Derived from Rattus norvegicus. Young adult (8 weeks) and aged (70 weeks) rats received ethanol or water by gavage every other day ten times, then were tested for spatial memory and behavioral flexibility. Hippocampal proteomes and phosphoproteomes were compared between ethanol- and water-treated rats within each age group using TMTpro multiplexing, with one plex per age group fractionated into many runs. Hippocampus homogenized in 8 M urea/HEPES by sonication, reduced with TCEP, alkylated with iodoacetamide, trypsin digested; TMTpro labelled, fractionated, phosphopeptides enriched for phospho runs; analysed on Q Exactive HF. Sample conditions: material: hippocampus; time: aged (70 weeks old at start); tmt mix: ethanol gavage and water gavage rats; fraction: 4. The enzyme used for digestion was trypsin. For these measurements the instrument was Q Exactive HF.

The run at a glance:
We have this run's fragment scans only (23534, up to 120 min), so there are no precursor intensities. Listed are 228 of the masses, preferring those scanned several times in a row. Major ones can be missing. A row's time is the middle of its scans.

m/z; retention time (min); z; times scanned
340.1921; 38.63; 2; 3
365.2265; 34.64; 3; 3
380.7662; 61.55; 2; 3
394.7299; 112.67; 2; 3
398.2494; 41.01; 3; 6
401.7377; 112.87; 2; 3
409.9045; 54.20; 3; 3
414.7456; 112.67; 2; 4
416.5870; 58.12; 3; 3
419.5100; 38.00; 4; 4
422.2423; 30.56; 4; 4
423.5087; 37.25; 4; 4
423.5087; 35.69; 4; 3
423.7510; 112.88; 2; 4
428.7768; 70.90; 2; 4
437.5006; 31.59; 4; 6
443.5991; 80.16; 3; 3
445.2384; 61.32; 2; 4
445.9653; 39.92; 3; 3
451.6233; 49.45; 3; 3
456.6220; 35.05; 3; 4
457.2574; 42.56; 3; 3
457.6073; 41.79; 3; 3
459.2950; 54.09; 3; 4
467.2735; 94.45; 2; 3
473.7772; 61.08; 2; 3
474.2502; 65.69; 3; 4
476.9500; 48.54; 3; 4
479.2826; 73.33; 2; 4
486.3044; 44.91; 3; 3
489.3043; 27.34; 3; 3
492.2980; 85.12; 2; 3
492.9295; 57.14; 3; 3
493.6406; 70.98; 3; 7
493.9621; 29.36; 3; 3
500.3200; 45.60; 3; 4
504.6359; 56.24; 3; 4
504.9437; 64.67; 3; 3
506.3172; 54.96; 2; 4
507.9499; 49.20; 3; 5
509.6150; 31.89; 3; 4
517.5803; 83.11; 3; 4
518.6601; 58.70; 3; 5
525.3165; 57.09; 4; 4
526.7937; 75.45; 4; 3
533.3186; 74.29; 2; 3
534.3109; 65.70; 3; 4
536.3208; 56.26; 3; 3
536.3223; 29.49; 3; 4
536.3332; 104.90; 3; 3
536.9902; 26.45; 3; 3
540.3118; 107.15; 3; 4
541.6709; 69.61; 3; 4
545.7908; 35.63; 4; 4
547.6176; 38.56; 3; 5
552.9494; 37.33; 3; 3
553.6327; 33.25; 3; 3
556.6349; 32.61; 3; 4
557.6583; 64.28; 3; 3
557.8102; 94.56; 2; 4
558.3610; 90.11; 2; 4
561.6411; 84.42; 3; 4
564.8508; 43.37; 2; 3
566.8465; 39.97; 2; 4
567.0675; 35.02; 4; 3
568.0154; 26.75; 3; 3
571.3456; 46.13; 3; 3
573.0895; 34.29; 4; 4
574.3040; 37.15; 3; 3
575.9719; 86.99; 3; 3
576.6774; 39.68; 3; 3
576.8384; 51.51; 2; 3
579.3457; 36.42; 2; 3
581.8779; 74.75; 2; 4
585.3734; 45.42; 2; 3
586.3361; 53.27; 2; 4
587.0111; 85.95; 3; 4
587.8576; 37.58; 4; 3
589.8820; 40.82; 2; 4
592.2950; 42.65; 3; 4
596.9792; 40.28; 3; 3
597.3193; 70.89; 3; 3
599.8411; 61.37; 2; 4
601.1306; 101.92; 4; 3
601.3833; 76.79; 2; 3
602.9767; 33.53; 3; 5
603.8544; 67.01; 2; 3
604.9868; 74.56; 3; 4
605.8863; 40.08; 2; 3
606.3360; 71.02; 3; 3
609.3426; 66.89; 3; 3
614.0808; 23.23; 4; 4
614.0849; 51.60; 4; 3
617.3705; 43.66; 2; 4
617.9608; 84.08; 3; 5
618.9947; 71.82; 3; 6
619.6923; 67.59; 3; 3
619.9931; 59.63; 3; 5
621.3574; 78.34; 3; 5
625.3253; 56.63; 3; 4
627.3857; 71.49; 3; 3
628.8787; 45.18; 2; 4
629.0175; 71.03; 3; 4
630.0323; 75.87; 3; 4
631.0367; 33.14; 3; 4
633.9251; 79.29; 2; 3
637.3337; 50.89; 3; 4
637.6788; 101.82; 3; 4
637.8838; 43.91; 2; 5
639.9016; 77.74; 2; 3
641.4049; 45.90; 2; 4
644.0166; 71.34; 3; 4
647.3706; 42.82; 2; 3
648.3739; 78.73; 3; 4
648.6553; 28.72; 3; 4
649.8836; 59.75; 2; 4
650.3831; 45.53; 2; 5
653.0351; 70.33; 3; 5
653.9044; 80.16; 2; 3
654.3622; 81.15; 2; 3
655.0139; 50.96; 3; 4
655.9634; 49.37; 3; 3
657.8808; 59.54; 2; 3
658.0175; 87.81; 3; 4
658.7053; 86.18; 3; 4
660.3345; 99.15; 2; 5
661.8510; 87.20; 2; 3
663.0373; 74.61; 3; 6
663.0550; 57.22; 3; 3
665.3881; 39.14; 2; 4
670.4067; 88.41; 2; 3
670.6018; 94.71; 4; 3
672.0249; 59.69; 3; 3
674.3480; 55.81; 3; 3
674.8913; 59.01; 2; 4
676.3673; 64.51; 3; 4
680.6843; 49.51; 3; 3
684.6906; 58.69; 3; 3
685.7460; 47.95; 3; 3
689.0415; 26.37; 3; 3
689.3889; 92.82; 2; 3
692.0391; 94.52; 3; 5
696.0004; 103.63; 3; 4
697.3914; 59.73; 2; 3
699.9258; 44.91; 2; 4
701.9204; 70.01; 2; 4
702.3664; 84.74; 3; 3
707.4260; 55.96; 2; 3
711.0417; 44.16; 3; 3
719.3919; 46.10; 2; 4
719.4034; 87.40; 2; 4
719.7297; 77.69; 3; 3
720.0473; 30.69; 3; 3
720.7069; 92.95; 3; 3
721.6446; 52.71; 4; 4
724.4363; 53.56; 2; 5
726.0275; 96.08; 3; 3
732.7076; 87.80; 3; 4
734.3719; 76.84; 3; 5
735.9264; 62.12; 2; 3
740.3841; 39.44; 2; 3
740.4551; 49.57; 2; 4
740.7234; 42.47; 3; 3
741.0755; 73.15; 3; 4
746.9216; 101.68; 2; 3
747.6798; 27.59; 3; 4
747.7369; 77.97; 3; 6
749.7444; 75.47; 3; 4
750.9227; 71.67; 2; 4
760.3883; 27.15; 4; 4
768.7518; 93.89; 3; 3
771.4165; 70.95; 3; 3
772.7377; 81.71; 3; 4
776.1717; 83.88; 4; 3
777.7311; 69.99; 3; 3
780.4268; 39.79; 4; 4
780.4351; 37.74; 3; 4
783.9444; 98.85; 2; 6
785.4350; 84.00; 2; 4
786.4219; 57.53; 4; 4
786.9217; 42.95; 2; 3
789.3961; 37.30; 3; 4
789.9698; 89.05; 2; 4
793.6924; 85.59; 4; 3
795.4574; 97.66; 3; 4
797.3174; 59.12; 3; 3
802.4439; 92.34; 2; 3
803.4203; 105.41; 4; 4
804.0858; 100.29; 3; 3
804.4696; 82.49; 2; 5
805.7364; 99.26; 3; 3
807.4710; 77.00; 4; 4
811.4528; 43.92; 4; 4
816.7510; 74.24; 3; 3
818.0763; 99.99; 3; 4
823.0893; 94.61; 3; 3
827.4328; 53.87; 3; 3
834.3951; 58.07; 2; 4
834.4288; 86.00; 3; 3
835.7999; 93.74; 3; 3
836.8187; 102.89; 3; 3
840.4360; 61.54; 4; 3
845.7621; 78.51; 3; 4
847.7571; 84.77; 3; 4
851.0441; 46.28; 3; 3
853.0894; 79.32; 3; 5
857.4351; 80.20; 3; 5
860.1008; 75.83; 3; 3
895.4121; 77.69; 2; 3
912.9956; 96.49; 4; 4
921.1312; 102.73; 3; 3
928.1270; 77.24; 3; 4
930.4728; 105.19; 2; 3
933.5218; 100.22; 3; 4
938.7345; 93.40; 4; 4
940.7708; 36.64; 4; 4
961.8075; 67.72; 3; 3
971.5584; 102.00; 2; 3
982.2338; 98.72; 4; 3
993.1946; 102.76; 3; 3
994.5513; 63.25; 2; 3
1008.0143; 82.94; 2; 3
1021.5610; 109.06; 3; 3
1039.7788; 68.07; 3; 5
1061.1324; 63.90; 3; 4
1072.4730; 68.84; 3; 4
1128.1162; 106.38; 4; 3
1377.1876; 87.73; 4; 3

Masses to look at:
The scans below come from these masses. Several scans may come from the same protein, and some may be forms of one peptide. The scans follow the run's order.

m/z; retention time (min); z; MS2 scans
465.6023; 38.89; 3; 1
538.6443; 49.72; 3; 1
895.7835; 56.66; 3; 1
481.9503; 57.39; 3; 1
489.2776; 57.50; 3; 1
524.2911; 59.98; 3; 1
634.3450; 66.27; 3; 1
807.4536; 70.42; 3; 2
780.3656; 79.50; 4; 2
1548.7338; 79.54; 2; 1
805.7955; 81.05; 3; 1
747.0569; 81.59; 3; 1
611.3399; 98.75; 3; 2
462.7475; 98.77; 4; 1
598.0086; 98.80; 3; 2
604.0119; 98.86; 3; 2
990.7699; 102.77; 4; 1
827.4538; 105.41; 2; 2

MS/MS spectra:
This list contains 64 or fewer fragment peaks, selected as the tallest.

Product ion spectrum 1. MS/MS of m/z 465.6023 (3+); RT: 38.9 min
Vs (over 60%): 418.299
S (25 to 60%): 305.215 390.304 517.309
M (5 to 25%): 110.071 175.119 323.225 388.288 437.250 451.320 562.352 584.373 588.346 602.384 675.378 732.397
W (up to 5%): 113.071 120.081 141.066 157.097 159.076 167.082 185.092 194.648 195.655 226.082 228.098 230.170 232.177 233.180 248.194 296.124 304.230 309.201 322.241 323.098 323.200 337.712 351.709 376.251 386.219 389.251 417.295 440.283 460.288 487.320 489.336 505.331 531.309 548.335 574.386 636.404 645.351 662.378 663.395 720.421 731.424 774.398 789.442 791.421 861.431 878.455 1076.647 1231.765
Call: (+304.21)-LSGTGSAGATIR - firm, 99%
From: Phosphoglucomutase-1 (Pgm1, P38652)
Annotated peaks: 418.299 = b1 | 305.215 = tag ion | 390.304 = a1 | 517.309 = y5 | 588.346 = y6 | 562.352 = b3 | 732.397 = y8 | 175.119 = y1 | 675.378 = y7 | 720.421 = b5 | 505.331 = b2 | 389.251 = y3 | 460.288 = y4 | 789.442 = b6-H2O | 663.395 = b4 | 159.076 = internal GT | 487.320 = b2-H2O | 141.066 = internal GT-H2O

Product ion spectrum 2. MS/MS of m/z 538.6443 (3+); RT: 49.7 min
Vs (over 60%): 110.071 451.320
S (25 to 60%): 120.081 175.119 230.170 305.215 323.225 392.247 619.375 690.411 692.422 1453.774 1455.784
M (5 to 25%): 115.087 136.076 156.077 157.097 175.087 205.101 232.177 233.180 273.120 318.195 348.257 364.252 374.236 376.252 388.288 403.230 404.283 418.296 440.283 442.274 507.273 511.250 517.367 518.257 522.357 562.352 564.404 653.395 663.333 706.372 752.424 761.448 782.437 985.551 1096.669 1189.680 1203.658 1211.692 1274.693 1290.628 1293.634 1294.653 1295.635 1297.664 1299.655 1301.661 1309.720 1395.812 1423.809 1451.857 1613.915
Call: (+304.21)-VASGAAAEW(+15.99)K(+304.21) - good, 90%
From: NADH-ubiquinone oxidoreductase 75 kDa subunit, mitochondrial (Ndufs1, Q66HF1)
Annotated peaks: 451.320 = y1 | 305.215 = tag ion | 690.411 = b5 | 619.375 = b4 | 1613.915 = p | 653.395 = y2 | 761.448 = b6 | 404.283 = b1 | 562.352 = b3 | 782.437 = y3

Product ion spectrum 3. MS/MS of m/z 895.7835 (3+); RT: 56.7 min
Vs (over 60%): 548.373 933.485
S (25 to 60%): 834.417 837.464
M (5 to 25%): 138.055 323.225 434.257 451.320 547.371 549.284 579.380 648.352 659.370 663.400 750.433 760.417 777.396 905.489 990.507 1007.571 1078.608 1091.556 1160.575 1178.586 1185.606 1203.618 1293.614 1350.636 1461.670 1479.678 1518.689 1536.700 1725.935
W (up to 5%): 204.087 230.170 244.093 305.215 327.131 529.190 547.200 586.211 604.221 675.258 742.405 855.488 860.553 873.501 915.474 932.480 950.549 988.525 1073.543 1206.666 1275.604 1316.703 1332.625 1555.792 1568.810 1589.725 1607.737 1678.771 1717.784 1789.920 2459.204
Call: (+304.21)-EDVEGVGTSDGEGAAGLSSDPK(+304.21) - firm, 99%
From: Anaphase-promoting complex subunit CDC26 (Cdc26, Q6YDN7)
Annotated peaks: 548.373 = y2 | 933.485 = b6 | 837.464 = y5 | 834.417 = b5 | 777.396 = b4 | 990.507 = b7 | 1007.571 = y7 | 1091.556 = b8 | 434.257 = b1 | 750.433 = y4 | 451.320 = y1 | 1293.614 = b10 | 663.400 = y3 | 648.352 = b3 | 1078.608 = y8 | 549.284 = b2 | 905.489 = a6 | 1518.689 = b13-H2O | 1479.678 = b12 | 1160.575 = b9-H2O | 1536.700 = b13 | 1178.586 = b9 | 1350.636 = b11 | 1461.670 = b12-H2O | 305.215 = tag ion | 1607.737 = b14 | 950.549 = y6 | 1332.625 = b11-H2O | 1589.725 = b14-H2O | 1275.604 = b10-H2O | 1073.543 = b8-H2O | 915.474 = b6-H2O | 1717.784 = b16-H2O | 244.093 = internal GEG | 1206.666 = y10 | 1678.771 = b15

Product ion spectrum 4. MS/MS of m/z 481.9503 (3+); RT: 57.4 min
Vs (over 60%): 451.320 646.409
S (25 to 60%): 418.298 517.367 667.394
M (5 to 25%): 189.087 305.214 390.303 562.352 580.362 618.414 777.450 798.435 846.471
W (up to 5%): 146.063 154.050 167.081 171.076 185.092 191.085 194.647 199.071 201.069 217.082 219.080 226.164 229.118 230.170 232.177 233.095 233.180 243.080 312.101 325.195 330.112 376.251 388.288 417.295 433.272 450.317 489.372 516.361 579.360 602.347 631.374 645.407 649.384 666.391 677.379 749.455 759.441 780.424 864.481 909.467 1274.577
Call: (+304.21)-LVEMSEK(+304.21) - firm, 99%
From: Sodium/calcium exchanger 1 (Slc8a1, Q01728) (or a close relative)
Annotated peaks: 646.409 = b3 | 451.320 = y1 | 517.367 = b2 | 418.298 = b1 | 667.394 = y3 | 580.362 = y2 | 562.352 = y2-H2O | 777.450 = b4 | 305.214 = tag ion | 390.303 = a1 | 618.414 = a3 | 189.087 = internal SE-CO | 846.471 = b5-H2O | 798.435 = y4 | 217.082 = internal SE | 649.384 = y3-H2O | 489.372 = a2 | 749.455 = a4 | 201.069 = internal MS-H2O | 226.164 = y1++ | 199.071 = internal SE-H2O | 191.085 = internal MS-CO | 219.080 = internal MS | 864.481 = b5 | 780.424 = y4-H2O | 229.118 = internal VE | 325.195 = y3-H2O++ | 759.441 = b4-H2O | 909.467 = y5-H2O

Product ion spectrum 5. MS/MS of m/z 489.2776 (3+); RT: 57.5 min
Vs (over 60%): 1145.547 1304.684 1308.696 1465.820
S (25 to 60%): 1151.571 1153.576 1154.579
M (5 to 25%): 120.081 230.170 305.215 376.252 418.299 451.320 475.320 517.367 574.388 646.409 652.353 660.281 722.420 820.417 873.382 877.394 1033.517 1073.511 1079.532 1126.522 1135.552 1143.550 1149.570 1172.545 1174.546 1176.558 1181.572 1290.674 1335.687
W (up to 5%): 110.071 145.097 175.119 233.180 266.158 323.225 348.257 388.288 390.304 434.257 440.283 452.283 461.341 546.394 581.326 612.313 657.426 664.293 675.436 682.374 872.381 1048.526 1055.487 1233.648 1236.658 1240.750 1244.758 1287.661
Call: (+304.21)-LVEMSEK(+304.21) with a sodium ion in place of a proton (+21.982 Da); the site is not settled - speculative, 30% / something unlisted - fair, 70%
From: Sodium/calcium exchanger 1 (Slc8a1, Q01728) (or a close relative), if the peptide is right
Annotated peaks: 1465.820 = p | 418.299 = b1 | 305.215 = tag ion | 820.417 = y4 | 646.409 = b3 | 451.320 = y1 | 517.367 = b2 | 390.304 = a1 | 1048.526 = y6

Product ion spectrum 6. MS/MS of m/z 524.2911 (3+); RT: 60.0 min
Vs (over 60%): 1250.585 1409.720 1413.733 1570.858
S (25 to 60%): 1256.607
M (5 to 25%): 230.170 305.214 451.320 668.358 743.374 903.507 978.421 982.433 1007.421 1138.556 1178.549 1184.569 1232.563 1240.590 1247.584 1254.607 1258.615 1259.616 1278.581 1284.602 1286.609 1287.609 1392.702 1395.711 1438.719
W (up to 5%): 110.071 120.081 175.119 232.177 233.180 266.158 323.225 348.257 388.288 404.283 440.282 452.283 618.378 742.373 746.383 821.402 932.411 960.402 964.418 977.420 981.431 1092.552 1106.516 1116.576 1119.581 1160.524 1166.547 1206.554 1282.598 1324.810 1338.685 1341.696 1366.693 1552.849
Call: not identified

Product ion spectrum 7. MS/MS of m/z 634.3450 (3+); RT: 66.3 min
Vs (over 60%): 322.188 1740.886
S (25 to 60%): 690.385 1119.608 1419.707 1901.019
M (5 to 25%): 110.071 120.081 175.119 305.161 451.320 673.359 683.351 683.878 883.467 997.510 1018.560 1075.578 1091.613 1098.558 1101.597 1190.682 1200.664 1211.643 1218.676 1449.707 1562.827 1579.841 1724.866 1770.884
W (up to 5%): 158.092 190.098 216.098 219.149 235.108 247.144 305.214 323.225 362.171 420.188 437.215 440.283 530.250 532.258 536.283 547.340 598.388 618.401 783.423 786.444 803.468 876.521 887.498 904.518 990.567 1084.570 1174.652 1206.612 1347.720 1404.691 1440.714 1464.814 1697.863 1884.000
Call: (+304.21)-RGGDLTNTVFVDFR - firm, 99%
From: Sodium/calcium exchanger 1 (Slc8a1, Q01728)
Annotated peaks: 322.188 = y2 | 1901.019 = p | 1119.608 = b8 | 690.385 = b4 | 1579.841 = b12 | 1218.676 = b9 | 120.081 = F immonium | 683.351 = y5 | 1018.560 = b7 | 1091.613 = a8 | 175.119 = y1 | 1211.643 = y10 | 1101.597 = b8-H2O | 1190.682 = a9 | 1562.827 = b12-NH3 | 305.161 = y2-NH3 | 673.359 = b4-NH3 | 997.510 = y8 | 883.467 = y7 | 1200.664 = b9-H2O | 1098.558 = y9 | 1440.714 = y13 | 904.518 = b6 | 158.092 = y1-NH3 | 786.444 = b5-NH3 | 219.149 = internal VF-CO | 990.567 = a7 | 536.283 = y4 | 362.171 = internal FVD | 437.215 = y3 | 803.468 = b5 | 876.521 = a6 | 887.498 = b6-NH3 | 216.098 = internal TN | 1464.814 = b11 | 247.144 = internal VF | 420.188 = y3-NH3 | 305.214 = tag ion

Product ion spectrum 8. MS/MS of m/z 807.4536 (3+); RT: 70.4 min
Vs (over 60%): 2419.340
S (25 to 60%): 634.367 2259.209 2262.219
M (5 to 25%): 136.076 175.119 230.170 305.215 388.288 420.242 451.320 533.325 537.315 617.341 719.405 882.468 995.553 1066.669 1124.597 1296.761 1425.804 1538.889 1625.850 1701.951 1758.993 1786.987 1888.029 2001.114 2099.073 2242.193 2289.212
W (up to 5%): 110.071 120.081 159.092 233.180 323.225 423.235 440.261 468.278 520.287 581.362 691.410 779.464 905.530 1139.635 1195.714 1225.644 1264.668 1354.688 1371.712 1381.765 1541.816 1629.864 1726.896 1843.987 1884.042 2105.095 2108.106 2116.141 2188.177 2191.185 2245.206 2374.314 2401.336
Call: (+304.21)-DLWYLETEK(+304.21)PPPPAR - firm, 99%
From: Host cell factor 1 (Hcfc1, D3ZN95)
Annotated peaks: 634.367 = y6 | 1786.987 = b9 | 719.405 = b3 | 1296.761 = y9 | 882.468 = b4 | 420.242 = b1 | 1538.889 = y11 | 1066.669 = y7 | 1701.951 = y12 | 1425.804 = y10 | 537.315 = y5 | 175.119 = y1 | 533.325 = b2 | 305.215 = tag ion | 1124.597 = b6 | 2001.114 = y14 | 1888.029 = y13 | 995.553 = b5 | 617.341 = y6-NH3 | 1758.993 = a9 | 136.076 = Y immonium | 440.261 = y4 | 1354.688 = b8 | 1195.714 = y8 | 691.410 = a3 | 1884.042 = b10 | 423.235 = y4-NH3 | 159.092 = W immonium | 1225.644 = b7 | 520.287 = y5-NH3

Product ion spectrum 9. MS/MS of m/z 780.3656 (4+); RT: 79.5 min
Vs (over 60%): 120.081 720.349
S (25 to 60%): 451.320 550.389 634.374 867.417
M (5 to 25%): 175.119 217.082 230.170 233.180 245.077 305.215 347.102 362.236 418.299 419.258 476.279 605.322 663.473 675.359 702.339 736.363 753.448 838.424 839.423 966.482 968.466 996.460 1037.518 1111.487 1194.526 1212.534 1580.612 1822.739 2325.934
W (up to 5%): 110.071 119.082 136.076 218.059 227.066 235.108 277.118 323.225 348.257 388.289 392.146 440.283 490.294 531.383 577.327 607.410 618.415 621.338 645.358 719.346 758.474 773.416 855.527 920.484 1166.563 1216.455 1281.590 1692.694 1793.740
Call: (+304.21)-GGGEDFEDTC(+57.02)GELEFQNDEIVK(+304.21) plus a sodium ion in place of a proton (+21.982 Da), site not determined - good, 90%
From: Sodium/calcium exchanger 1 (Slc8a1, Q01728)
Annotated peaks: 720.349 = b5 | 120.081 = F immonium | 867.417 = b6 | 451.320 = y1 | 550.389 = y2 | 605.322 = b4 | 996.460 = b7 | 1111.487 = b8 | 1822.739 = b14 | 839.423 = a6 | 305.215 = tag ion | 476.279 = b3 | 1580.612 = b12 | 663.473 = y3 | 968.466 = a7 | 702.339 = b5-H2O | 419.258 = b2 | 245.077 = internal ED | 1194.526 = b9-H2O | 1212.534 = b9 | 217.082 = internal DT | 362.236 = b1 | 218.059 = internal C(+57.02)G | 277.118 = internal FE | 227.066 = internal ED-H2O | 392.146 = internal EDF | 577.327 = a4

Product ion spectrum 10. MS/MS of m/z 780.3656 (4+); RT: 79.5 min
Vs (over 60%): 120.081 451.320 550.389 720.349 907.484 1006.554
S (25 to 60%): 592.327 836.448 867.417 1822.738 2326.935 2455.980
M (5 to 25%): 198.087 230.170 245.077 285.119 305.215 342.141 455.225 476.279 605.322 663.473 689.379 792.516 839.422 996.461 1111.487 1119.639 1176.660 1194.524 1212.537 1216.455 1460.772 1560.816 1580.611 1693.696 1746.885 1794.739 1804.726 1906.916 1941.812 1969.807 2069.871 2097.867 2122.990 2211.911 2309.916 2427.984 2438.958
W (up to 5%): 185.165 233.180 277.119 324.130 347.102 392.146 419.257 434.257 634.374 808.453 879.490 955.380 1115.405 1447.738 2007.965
The same precursor as scan 9 and at about the same time. Recurring here: that scan's b7, b8, b9, b12, b14, y1, y2 and y3.
Call: (+304.21)-GGGEDFEDTC(+57.02)GELEFQNDEIVK(+304.21) + a sodium ion in place of a proton (+21.982 Da) (site open) - good, 90%
From: Sodium/calcium exchanger 1 (Slc8a1, Q01728)
Annotated peaks: 550.389 = y2 | 720.349 = b5 | 451.320 = y1 | 120.081 = F immonium | 1822.738 = b14 | 2455.980 = b19 | 2326.935 = b18 | 867.417 = b6 | 996.461 = b7 | 1111.487 = b8 | 605.322 = b4 | 663.473 = y3 | 2097.867 = b16 | 1580.611 = b12 | 1969.807 = b15 | 1746.885 = y12 | 2427.984 = a19 | 1693.696 = b13 | 1212.537 = b9 | 2438.958 = b19-NH3 | 2309.916 = b18-NH3 | 1804.726 = b14-H2O | 1794.739 = a14 | 1906.916 = y13 | 2211.911 = b17 | 476.279 = b3 | 792.516 = y4 | 1194.524 = b9-H2O | 305.215 = tag ion | 2069.871 = a16 | 839.422 = a6 | 1941.812 = a15 | 2122.990 = y15 | 245.077 = internal ED | 419.257 = b2 | 277.119 = internal FE | 2007.965 = y14 | 392.146 = internal EDF

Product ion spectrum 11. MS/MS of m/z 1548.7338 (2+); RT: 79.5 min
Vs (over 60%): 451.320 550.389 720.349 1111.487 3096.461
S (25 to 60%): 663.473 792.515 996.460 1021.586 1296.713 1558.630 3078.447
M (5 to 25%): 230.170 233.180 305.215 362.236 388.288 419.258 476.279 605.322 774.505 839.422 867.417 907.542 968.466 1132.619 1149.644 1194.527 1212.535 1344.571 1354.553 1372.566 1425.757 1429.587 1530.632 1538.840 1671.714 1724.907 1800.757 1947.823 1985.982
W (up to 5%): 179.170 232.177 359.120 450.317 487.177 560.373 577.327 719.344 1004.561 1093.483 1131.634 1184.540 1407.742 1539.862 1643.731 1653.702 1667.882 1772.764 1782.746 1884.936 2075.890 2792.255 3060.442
Relative to scan 9, this peptide measures about 21.98 Da lighter. Recurring here: scan 9's b5, b6, b7, b8, b9, y1, y2 and y3. Shifted by that mass: that scan's b12 to 1558.630, b14 to 1800.757.
Call: (+304.21)-GGGEDFEDTC(+57.02)GELEFQNDEIVK(+304.21) - firm, 99%
From: Sodium/calcium exchanger 1 (Slc8a1, Q01728)
Annotated peaks: 451.320 = y1 | 3096.461 = p | 1111.487 = b8 | 720.349 = b5 | 550.389 = y2 | 792.515 = y4 | 1558.630 = b12 | 996.460 = b7 | 1021.586 = y6 | 1296.713 = y8 | 663.473 = y3 | 867.417 = b6 | 1149.644 = y7 | 1800.757 = b14 | 907.542 = y5 | 1212.535 = b9 | 1671.714 = b13 | 605.322 = b4 | 1425.757 = y9 | 305.215 = tag ion | 1372.566 = b10 | 362.236 = b1 | 1429.587 = b11 | 774.505 = y4-H2O | 1132.619 = y7-NH3 | 1724.907 = y12 | 1344.571 = a10 | 1947.823 = b15 | 419.258 = b2 | 1985.982 = y14 | 1538.840 = y10 | 968.466 = a7 | 1354.553 = b10-H2O | 476.279 = b3 | 1194.527 = b9-H2O | 839.422 = a6 | 1530.632 = a12 | 577.327 = a4 | 1407.742 = y9-H2O | 1782.746 = b14-H2O | 1884.936 = y13 | 1004.561 = y6-NH3 | 2075.890 = b16 | 1653.702 = b13-H2O | 1184.540 = a9 | 1093.483 = b8-H2O | 1131.634 = y7-H2O | 359.120 = internal NDE | 1772.764 = a14 | 1667.882 = y11 | 487.177 = internal QNDE

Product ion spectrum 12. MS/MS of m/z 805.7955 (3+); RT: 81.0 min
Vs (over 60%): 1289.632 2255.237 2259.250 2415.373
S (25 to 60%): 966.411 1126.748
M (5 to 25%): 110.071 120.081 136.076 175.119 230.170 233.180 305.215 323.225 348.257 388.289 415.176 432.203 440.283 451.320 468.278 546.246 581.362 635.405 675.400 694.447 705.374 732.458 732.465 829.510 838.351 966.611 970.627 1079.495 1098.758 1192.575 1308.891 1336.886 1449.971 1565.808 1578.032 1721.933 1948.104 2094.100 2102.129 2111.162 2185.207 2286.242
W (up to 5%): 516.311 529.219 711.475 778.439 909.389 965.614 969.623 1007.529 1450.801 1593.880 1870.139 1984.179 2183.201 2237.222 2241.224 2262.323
Call: (+304.21)-YLLK(+304.21)PLIGAYENPC(+57.02)R - firm, 99%
From: WD repeat-containing protein 81 (Wdr81, D4A929)
Annotated peaks: 2415.373 = p | 1289.632 = y11 | 1126.748 = b4 | 966.411 = y8 | 1721.933 = y12 | 468.278 = b1 | 694.447 = b3 | 581.362 = b2 | 1079.495 = y9 | 1336.886 = b6 | 305.215 = tag ion | 1948.104 = y14 | 546.246 = y4 | 1449.971 = b7 | 415.176 = y3-NH3 | 175.119 = y1 | 1098.758 = a4 | 432.203 = y3 | 440.283 = a1 | 136.076 = Y immonium | 1578.032 = b9 | 1308.891 = a6 | 1192.575 = y10 | 838.351 = y6 | 1870.139 = b11 | 909.389 = y7 | 1984.179 = b12 | 529.219 = y4-NH3

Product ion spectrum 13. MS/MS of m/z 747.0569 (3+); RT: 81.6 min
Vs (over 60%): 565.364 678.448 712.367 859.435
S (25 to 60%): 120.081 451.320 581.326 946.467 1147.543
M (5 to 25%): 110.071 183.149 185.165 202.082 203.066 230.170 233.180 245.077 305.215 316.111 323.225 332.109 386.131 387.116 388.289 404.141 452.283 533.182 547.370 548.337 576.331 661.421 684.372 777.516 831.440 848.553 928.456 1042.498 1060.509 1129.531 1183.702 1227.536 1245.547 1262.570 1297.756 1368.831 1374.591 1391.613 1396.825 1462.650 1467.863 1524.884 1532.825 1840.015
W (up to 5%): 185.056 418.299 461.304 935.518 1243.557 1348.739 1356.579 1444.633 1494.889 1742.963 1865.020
Call: (+304.21)-FEMFSNSDEAVINK(+304.21) - firm, 99%
From: F-box/LRR-repeat protein 20 (Fbxl20, Q9QZH7)
Annotated peaks: 859.435 = b4 | 565.364 = y2 | 712.367 = b3 | 678.448 = y3 | 946.467 = b5 | 451.320 = y1 | 120.081 = F immonium | 581.326 = b2 | 1147.543 = b7 | 1060.509 = b6 | 777.516 = y4 | 928.456 = b5-H2O | 1245.547 = b8-NH3 | 1262.570 = b8 | 305.215 = tag ion | 1391.613 = b9 | 1374.591 = b9-NH3 | 831.440 = a4 | 202.082 = internal SN | 1462.650 = b10 | 245.077 = internal DE | 1129.531 = b7-H2O | 1042.498 = b6-H2O | 452.283 = b1 | 548.337 = y2-NH3 | 848.553 = y5 | 404.141 = internal SNSD | 332.109 = internal SDE | 661.421 = y3-NH3 | 684.372 = a3 | 203.066 = internal SD | 1444.633 = b10-H2O | 185.056 = internal SD-H2O

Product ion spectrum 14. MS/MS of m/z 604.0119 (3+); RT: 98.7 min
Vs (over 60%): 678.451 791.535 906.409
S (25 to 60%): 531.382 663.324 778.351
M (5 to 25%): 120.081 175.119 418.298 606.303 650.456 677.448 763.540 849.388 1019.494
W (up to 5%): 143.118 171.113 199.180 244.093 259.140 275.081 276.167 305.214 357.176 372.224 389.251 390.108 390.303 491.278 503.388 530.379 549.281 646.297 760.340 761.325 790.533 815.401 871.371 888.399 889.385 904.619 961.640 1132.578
Call: (+304.21)-LLFLLGADGGC(+57.02)ITR - firm, 99%
From: NADH-ubiquinone oxidoreductase 75 kDa subunit, mitochondrial (Ndufs1, Q66HF1)
Annotated peaks: 678.451 = b3 | 906.409 = y9 | 791.535 = b4 | 663.324 = y6 | 531.382 = b2 | 778.351 = y7 | 120.081 = F immonium | 1019.494 = y10 | 418.298 = b1 | 849.388 = y8 | 650.456 = a3 | 606.303 = y5 | 175.119 = y1 | 763.540 = a4 | 276.167 = y2 | 171.113 = internal LG | 390.303 = a1 | 888.399 = y9-H2O | 904.619 = b5 | 389.251 = y3 | 549.281 = y4 | 889.385 = y9-NH3 | 275.081 = internal GGC(+57.02) | 961.640 = b6 | 259.140 = y2-NH3 | 760.340 = y7-H2O | 305.214 = tag ion | 761.325 = y7-NH3 | 1132.578 = y11 | 390.108 = internal DGGC(+57.02) | 503.388 = a2 | 244.093 = internal GAD | 357.176 = internal LGAD | 646.297 = y6-NH3 | 143.118 = internal LG-CO | 372.224 = y3-NH3

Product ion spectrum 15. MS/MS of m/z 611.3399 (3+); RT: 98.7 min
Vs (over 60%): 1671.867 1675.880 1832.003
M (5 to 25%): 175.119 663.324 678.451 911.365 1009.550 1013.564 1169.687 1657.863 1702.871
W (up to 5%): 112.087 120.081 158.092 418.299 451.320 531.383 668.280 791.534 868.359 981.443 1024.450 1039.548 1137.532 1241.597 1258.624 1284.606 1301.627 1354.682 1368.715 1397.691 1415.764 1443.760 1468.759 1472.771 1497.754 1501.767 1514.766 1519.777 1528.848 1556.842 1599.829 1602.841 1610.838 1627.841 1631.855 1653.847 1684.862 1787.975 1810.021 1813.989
Relative to scan 14, this peptide measures about 21.98 Da heavier. Shared peaks include scan 14's b1, b2, b3, b4, y1 and y6.
Call: (+304.21)-LLFLLGADGGC(+57.02)ITR + a sodium ion in place of a proton (+21.982 Da) (site open) - good, 90%
From: NADH-ubiquinone oxidoreductase 75 kDa subunit, mitochondrial (Ndufs1, Q66HF1)
Annotated peaks: 1832.003 = p | 663.324 = y6 | 175.119 = y1 | 678.451 = b3 | 1169.687 = b8 | 911.365 = y9-NH3 | 531.383 = b2 | 120.081 = F immonium | 791.534 = b4 | 1443.760 = b11 | 1024.450 = y10-NH3 | 1284.606 = y12-NH3 | 1397.691 = y13-NH3 | 418.299 = b1 | 1137.532 = y11-NH3 | 1528.848 = a12 | 1415.764 = a11 | 1556.842 = b12 | 1301.627 = y12 | 158.092 = y1-NH3 | 112.087 = R-NH3 immonium

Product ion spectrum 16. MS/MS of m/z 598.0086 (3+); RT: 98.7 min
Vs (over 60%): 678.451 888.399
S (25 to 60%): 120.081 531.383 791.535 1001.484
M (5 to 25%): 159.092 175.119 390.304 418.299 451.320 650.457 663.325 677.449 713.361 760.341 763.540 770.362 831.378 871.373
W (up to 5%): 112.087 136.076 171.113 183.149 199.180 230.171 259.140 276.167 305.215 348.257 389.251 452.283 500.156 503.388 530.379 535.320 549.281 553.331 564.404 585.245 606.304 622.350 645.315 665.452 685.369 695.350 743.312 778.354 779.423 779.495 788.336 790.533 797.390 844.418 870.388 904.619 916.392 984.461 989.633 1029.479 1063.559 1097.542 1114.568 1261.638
Compared with scan 14, the neutral mass is about 18.01 Da lighter. The peaks in common include that scan's b4, b5, y1, y2, y3, y4, y5 and y6. Moved by the same mass: that scan's y7 to 760.341, y8 to 831.378, y9 to 888.399, y10 to 1001.484, y11 to 1114.568.
Call: (+304.21)-LLFLLGAD(-18.01)GGC(+57.02)ITR - good, 90%
From: NADH-ubiquinone oxidoreductase 75 kDa subunit, mitochondrial (Ndufs1, Q66HF1)
Annotated peaks: 678.451 = b3 | 888.399 = y9 | 531.383 = b2 | 791.535 = b4 | 120.081 = F immonium | 1001.484 = y10 | 418.299 = b1 | 760.341 = y7 | 831.378 = y8 | 650.457 = a3 | 871.373 = y9-NH3 | 175.119 = y1 | 763.540 = a4 | 663.325 = y6 | 390.304 = a1 | 305.215 = tag ion | 276.167 = y2 | 645.315 = y6-H2O | 1114.568 = y11 | 1097.542 = y11-NH3 | 503.388 = a2 | 389.251 = y3 | 743.312 = y7-NH3 | 549.281 = y4 | 171.113 = internal LG | 1261.638 = y12 | 870.388 = y9-H2O | 904.619 = b5 | 984.461 = y10-NH3 | 112.087 = R-NH3 immonium | 606.304 = y5 | 259.140 = y2-NH3

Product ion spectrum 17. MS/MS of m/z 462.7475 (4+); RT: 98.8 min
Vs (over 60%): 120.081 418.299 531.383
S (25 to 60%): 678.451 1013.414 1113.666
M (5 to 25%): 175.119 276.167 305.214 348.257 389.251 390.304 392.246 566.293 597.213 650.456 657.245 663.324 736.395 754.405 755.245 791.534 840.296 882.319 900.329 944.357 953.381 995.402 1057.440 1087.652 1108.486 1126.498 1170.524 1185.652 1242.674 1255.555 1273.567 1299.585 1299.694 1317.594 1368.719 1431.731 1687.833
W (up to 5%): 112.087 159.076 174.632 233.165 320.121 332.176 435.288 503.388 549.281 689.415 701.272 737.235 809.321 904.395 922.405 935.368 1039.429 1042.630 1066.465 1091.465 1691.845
Compared with scan 14, this peptide measures about 37.95 Da heavier. Shared peaks include scan 14's b2, b3, b4, y1, y2, y3, y4 and y6. Shifted by that mass: that scan's y9 to 944.357, y10 to 1057.440, y11 to 1170.524.
Call: (+304.21)-LLFLLGADGGC(+57.02)ITR plus a calcium ion in place of two protons (+37.947 Da), site not determined - good, 90%
From: NADH-ubiquinone oxidoreductase 75 kDa subunit, mitochondrial (Ndufs1, Q66HF1)
Annotated peaks: 120.081 = F immonium | 418.299 = b1 | 531.383 = b2 | 678.451 = b3 | 1185.652 = b8 | 175.119 = y1 | 390.304 = a1 | 1057.440 = y10 | 305.214 = tag ion | 1317.594 = y12 | 276.167 = y2 | 1170.524 = y11 | 389.251 = y3 | 663.324 = y6 | 650.456 = a3 | 944.357 = y9 | 1242.674 = b9 | 791.534 = b4 | 1299.585 = y12-H2O | 1299.694 = b10 | 503.388 = a2 | 1039.429 = y10-H2O | 549.281 = y4 | 112.087 = R-NH3 immonium

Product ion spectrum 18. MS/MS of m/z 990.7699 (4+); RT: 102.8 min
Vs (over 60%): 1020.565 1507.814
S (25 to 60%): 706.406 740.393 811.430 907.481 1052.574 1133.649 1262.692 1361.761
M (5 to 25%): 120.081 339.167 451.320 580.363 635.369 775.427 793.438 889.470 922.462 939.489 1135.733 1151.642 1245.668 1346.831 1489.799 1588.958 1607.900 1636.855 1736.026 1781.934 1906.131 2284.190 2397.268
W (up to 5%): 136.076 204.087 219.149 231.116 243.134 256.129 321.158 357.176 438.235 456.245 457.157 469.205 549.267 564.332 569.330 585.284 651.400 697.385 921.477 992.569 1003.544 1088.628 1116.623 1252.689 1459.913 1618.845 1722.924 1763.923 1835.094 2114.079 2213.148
Call: (+304.21)-TGTAASNLIEVFVDGQSVMVEPGTTVLQAC(+57.02)EK(+304.21) - firm, 99%
From: NADH-ubiquinone oxidoreductase 75 kDa subunit, mitochondrial (Ndufs1, Q66HF1)
Annotated peaks: 1020.565 = b8 | 1507.814 = y11 | 1262.692 = b10 | 1133.649 = b9 | 907.481 = b7 | 1361.761 = b11 | 811.430 = y4 | 740.393 = y3 | 1052.574 = y6 | 706.406 = b5 | 939.489 = y5 | 451.320 = y1 | 889.470 = b7-H2O | 580.363 = y2 | 635.369 = b4 | 793.438 = b6 | 1245.668 = b10-NH3 | 775.427 = b6-H2O | 1489.799 = y11-H2O | 120.081 = F immonium | 922.462 = y5-NH3 | 1636.855 = y12 | 1607.900 = b13 | 1151.642 = y7 | 456.245 = internal PGTTV | 1252.689 = y8 | 992.569 = a8 | 921.477 = y5-H2O | 243.134 = internal IE | 569.330 = internal PGTTVL | 357.176 = internal PGTT | 564.332 = b3 | 231.116 = internal VM | 1116.623 = b9-NH3 | 256.129 = internal PGT | 1618.845 = y12-H2O | 1003.544 = b8-NH3 | 1722.924 = b14

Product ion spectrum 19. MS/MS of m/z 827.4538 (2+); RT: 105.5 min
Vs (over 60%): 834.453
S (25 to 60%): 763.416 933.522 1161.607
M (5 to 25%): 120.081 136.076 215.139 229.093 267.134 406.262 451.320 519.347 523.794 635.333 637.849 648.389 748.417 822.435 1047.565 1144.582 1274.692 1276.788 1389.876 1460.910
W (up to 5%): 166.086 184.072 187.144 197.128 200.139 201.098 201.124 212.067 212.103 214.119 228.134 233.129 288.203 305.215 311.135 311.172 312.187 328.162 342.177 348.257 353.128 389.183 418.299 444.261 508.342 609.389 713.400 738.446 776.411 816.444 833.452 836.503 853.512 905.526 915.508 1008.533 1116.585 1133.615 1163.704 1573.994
Call: (+304.21)-TLEDAVNNIITF - firm, 99%
From: Coatomer subunit gamma (Copg2, A0ABK0L4I3)
Annotated peaks: 834.453 = b5 | 933.522 = b6 | 763.416 = b4 | 1161.607 = b8 | 1144.582 = b8-NH3 | 1047.565 = b7 | 120.081 = F immonium | 229.093 = internal NN | 648.389 = b3 | 267.134 = y2 | 215.139 = internal IT | 519.347 = b2 | 406.262 = b1 | 1274.692 = b9 | 214.119 = internal VN | 166.086 = y1 | 187.144 = internal IT-CO | 905.526 = a6 | 342.177 = internal NNI | 816.444 = b5-H2O | 1133.615 = a8 | 305.215 = tag ion | 200.139 = internal NI-CO | 228.134 = internal NI | 915.508 = b6-H2O | 201.098 = internal NN-CO | 328.162 = internal VNN | 197.128 = internal IT-H2O

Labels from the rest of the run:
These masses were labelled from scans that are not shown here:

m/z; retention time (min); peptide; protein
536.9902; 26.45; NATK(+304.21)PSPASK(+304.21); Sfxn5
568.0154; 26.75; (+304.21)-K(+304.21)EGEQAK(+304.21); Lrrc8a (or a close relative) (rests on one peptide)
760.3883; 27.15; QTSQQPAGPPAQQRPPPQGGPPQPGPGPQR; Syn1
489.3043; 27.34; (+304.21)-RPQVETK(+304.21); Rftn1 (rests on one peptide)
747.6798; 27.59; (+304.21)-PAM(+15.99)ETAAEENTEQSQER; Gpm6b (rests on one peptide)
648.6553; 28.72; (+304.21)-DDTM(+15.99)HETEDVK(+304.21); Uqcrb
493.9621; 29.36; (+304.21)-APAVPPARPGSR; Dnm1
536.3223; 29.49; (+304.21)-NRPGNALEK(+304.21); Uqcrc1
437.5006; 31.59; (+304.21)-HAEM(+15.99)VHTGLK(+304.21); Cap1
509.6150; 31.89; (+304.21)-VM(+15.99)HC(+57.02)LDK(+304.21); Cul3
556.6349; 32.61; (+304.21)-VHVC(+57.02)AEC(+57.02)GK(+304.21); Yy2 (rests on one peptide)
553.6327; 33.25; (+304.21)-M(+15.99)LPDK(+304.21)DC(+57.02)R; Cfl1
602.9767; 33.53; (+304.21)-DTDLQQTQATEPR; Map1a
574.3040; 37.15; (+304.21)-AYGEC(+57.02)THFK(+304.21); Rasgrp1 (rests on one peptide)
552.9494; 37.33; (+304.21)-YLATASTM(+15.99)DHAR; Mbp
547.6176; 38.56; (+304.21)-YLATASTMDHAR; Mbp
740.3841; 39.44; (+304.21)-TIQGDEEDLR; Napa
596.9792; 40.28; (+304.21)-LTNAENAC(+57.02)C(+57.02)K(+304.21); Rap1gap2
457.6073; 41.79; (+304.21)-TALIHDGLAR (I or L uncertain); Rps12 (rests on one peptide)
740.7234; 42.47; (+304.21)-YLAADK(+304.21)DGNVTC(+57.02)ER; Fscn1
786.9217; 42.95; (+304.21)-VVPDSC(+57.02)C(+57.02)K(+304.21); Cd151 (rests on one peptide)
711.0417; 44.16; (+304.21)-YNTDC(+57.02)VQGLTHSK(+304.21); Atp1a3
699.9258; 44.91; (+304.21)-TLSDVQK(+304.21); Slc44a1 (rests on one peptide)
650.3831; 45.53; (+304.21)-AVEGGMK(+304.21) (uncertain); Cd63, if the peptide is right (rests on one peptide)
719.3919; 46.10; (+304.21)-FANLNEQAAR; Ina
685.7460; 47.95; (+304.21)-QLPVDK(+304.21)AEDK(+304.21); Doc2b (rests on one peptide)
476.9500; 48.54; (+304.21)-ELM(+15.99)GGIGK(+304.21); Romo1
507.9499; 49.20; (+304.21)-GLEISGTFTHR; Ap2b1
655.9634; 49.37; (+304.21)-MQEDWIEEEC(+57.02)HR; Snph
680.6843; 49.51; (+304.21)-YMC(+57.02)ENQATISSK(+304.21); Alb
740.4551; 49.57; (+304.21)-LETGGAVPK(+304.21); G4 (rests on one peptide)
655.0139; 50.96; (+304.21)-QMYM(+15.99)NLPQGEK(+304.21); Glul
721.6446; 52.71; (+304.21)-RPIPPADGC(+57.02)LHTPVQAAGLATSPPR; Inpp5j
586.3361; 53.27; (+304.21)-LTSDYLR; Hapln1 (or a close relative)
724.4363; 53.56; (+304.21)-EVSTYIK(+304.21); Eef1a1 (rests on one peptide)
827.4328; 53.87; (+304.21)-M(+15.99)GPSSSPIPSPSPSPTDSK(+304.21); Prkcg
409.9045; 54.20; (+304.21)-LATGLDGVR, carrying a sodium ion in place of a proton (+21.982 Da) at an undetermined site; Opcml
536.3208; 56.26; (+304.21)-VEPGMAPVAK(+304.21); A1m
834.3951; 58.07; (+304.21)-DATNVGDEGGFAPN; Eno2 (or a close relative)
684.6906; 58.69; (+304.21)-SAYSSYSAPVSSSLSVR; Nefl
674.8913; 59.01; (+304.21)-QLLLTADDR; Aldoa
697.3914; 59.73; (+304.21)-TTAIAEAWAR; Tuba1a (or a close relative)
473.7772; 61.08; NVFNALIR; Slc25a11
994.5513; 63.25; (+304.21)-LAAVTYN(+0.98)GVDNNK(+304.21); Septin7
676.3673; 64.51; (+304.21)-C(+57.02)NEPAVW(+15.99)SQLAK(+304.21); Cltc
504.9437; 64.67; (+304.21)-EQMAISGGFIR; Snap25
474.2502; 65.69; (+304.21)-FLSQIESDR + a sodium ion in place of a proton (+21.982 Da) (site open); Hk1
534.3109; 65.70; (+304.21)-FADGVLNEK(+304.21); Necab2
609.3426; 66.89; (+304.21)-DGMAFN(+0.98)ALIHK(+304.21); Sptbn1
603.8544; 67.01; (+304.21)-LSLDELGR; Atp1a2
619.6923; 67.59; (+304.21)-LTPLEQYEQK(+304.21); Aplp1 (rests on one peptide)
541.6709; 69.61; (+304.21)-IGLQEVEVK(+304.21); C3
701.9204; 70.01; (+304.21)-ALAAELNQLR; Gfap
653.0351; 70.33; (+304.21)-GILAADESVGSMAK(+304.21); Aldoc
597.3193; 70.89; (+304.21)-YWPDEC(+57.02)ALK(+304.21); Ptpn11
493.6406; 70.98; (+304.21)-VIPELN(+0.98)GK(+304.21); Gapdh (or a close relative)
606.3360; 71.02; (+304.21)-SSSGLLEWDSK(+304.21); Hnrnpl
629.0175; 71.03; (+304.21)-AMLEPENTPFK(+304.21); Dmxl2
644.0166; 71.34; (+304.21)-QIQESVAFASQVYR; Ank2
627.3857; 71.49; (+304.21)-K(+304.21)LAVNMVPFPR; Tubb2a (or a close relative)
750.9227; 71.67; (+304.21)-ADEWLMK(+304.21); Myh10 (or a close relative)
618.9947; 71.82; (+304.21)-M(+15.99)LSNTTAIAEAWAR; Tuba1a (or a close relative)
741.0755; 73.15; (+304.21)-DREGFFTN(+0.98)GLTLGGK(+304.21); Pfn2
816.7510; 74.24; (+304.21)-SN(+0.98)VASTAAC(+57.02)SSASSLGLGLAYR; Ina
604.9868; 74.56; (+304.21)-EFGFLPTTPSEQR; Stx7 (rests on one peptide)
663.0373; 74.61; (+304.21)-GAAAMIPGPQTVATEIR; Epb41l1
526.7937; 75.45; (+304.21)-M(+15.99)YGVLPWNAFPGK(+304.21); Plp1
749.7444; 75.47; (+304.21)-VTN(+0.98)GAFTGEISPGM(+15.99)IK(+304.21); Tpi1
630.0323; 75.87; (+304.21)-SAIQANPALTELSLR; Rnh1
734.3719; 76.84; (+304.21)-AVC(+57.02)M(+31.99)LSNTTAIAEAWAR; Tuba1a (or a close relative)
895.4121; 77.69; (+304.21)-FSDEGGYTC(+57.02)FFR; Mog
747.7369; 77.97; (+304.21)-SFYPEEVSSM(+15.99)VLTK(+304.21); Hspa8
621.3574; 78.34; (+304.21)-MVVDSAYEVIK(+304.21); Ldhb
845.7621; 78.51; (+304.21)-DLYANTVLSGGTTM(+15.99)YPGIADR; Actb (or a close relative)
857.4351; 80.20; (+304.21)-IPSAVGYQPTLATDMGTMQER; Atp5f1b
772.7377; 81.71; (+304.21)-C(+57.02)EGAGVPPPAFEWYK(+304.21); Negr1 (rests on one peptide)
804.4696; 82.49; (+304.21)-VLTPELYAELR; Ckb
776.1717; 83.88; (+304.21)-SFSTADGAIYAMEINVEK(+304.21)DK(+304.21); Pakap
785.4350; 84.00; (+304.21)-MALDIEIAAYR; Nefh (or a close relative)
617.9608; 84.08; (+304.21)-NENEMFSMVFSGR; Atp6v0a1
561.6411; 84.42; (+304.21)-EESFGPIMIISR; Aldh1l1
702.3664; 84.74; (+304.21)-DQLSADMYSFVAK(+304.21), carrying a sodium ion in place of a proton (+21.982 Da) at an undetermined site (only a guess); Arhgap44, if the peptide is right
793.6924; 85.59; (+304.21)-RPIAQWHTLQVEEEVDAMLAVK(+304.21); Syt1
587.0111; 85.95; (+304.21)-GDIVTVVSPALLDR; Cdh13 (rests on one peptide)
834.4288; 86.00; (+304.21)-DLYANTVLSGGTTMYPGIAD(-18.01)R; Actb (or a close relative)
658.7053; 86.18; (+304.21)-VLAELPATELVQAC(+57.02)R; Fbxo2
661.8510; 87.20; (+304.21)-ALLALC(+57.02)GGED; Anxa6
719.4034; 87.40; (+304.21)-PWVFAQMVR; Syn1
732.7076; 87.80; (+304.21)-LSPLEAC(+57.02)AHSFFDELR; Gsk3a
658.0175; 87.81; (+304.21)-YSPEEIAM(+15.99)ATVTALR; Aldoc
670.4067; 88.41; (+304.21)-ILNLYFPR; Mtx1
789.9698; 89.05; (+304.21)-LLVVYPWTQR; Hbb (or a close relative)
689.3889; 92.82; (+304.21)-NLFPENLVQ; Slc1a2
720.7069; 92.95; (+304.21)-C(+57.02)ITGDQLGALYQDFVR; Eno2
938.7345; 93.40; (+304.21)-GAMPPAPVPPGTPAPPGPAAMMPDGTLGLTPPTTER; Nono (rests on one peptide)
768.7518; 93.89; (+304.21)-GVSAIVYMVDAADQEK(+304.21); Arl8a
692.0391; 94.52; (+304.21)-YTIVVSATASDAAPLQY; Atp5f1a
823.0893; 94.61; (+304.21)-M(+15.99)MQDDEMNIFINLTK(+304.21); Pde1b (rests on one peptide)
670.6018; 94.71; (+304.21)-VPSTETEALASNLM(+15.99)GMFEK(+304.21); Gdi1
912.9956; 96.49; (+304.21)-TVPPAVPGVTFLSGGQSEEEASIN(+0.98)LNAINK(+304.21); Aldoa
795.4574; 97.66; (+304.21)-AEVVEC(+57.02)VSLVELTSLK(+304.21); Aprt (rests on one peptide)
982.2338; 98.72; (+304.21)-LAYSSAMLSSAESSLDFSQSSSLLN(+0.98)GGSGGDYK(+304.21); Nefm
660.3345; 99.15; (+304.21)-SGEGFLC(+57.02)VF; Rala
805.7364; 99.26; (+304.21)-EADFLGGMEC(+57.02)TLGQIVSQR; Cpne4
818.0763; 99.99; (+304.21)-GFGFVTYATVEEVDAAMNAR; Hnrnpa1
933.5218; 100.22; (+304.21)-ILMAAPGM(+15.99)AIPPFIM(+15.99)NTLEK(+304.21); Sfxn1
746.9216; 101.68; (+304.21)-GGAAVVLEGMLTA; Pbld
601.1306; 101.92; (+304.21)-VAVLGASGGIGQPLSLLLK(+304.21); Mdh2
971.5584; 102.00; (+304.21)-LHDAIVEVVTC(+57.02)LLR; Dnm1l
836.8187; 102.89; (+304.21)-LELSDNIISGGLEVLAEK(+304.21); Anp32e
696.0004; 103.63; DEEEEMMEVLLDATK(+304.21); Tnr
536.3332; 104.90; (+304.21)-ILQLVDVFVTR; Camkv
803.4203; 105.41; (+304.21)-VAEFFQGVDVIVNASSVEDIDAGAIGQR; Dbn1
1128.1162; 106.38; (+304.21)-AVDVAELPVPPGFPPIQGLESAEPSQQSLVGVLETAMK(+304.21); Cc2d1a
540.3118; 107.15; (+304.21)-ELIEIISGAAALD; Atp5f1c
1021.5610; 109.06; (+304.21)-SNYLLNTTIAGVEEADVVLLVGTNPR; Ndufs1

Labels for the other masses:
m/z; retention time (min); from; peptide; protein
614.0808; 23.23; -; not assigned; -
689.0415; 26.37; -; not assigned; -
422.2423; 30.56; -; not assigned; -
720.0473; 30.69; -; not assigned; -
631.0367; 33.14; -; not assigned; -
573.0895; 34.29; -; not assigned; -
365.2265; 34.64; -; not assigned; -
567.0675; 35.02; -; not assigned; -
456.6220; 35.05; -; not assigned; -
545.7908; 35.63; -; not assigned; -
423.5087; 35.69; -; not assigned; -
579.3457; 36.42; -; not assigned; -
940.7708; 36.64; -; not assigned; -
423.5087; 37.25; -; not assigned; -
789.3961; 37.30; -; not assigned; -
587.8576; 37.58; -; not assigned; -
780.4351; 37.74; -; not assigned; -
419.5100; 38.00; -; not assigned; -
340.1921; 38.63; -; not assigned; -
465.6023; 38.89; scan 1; (+304.21)-LSGTGSAGATIR; Pgm1
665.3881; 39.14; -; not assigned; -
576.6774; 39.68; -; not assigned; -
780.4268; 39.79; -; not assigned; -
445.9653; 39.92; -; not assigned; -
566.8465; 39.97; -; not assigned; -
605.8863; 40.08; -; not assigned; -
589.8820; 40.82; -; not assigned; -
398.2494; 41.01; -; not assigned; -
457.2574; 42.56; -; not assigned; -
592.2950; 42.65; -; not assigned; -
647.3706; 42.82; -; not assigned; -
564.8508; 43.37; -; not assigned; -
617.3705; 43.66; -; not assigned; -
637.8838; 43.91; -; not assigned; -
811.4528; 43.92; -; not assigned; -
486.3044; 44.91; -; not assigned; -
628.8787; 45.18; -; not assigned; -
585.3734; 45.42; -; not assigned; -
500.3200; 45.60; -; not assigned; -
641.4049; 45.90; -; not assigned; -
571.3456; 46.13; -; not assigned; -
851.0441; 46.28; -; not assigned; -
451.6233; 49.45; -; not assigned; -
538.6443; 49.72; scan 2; (+304.21)-VASGAAAEW(+15.99)K(+304.21); Ndufs1
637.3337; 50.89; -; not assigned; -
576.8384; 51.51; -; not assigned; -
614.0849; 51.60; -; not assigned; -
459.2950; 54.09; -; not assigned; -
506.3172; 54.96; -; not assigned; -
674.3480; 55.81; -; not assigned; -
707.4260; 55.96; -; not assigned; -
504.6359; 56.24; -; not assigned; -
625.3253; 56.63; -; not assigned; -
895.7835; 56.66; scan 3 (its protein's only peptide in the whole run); (+304.21)-EDVEGVGTSDGEGAAGLSSDPK(+304.21); Cdc26 (rests on one peptide)
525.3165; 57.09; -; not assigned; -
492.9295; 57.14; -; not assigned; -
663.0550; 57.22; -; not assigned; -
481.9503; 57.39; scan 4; (+304.21)-LVEMSEK(+304.21); Slc8a1 (or a close relative)
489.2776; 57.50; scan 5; (+304.21)-LVEMSEK(+304.21), carrying a sodium ion in place of a proton (+21.982 Da) at an undetermined site (only a guess); Slc8a1 (or a close relative), if the peptide is right
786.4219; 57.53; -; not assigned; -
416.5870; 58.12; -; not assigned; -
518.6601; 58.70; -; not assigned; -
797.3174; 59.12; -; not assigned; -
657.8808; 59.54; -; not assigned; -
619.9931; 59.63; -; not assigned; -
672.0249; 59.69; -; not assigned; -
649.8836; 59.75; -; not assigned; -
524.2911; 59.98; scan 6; not assigned; -
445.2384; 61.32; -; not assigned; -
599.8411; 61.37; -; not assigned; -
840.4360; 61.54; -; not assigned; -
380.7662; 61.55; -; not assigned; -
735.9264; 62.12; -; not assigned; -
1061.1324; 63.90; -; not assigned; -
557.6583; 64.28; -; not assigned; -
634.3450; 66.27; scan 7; (+304.21)-RGGDLTNTVFVDFR; Slc8a1
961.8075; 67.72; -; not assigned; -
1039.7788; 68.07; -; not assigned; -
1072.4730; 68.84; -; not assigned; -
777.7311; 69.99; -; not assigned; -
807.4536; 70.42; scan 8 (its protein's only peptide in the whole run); (+304.21)-DLWYLETEK(+304.21)PPPPAR; Hcfc1 (rests on one peptide)
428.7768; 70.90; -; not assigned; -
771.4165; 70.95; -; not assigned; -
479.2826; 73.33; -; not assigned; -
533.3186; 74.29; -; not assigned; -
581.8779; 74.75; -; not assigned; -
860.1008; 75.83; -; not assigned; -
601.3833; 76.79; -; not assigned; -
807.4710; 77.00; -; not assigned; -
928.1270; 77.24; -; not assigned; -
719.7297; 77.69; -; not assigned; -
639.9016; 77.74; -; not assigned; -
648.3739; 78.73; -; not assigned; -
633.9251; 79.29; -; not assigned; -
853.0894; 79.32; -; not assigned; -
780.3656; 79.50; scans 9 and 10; (+304.21)-GGGEDFEDTC(+57.02)GELEFQNDEIVK(+304.21) plus a sodium ion in place of a proton (+21.982 Da), site not determined; Slc8a1
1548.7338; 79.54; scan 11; (+304.21)-GGGEDFEDTC(+57.02)GELEFQNDEIVK(+304.21); Slc8a1
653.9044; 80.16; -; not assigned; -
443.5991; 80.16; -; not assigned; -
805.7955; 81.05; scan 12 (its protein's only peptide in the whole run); (+304.21)-YLLK(+304.21)PLIGAYENPC(+57.02)R; Wdr81 (rests on one peptide)
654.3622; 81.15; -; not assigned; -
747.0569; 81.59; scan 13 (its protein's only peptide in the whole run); (+304.21)-FEMFSNSDEAVINK(+304.21); Fbxl20 (rests on one peptide)
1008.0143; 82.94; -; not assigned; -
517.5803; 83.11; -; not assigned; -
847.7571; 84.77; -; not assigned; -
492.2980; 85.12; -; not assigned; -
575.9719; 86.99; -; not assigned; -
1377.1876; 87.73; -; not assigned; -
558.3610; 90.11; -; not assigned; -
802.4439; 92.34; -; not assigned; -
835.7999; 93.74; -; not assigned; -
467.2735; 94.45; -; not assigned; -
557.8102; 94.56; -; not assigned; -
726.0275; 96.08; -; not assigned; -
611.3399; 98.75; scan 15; (+304.21)-LLFLLGADGGC(+57.02)ITR plus a sodium ion in place of a proton (+21.982 Da), site not determined; Ndufs1
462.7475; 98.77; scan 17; (+304.21)-LLFLLGADGGC(+57.02)ITR + a calcium ion in place of two protons (+37.947 Da) (site open); Ndufs1
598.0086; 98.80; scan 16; (+304.21)-LLFLLGAD(-18.01)GGC(+57.02)ITR; Ndufs1
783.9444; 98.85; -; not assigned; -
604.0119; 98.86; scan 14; (+304.21)-LLFLLGADGGC(+57.02)ITR; Ndufs1
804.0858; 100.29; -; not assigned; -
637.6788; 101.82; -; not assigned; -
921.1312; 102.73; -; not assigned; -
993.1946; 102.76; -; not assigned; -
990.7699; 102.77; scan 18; (+304.21)-TGTAASNLIEVFVDGQSVMVEPGTTVLQAC(+57.02)EK(+304.21); Ndufs1
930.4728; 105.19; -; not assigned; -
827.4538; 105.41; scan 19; (+304.21)-TLEDAVNNIITF; Copg2
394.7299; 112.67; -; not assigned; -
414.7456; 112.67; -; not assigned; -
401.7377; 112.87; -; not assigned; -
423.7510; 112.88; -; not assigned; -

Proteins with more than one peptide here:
- Scans 2, 14, 15, 16, 17 and 18: 3 peptides of NADH-ubiquinone oxidoreductase 75 kDa subunit, mitochondrial (Ndufs1, Q66HF1). These scans cover residues 24-55, 502-511 and 544-557 of its 727 residues.
- Scans 4, 7, 9, 10 and 11: 3 peptides of Sodium/calcium exchanger 1 (Slc8a1, Q01728). These scans cover residues 429-442, 580-601 and 628-634 of its 971 residues. 1 of the peptides could also come from a close relative. Scan 5 may belong here too.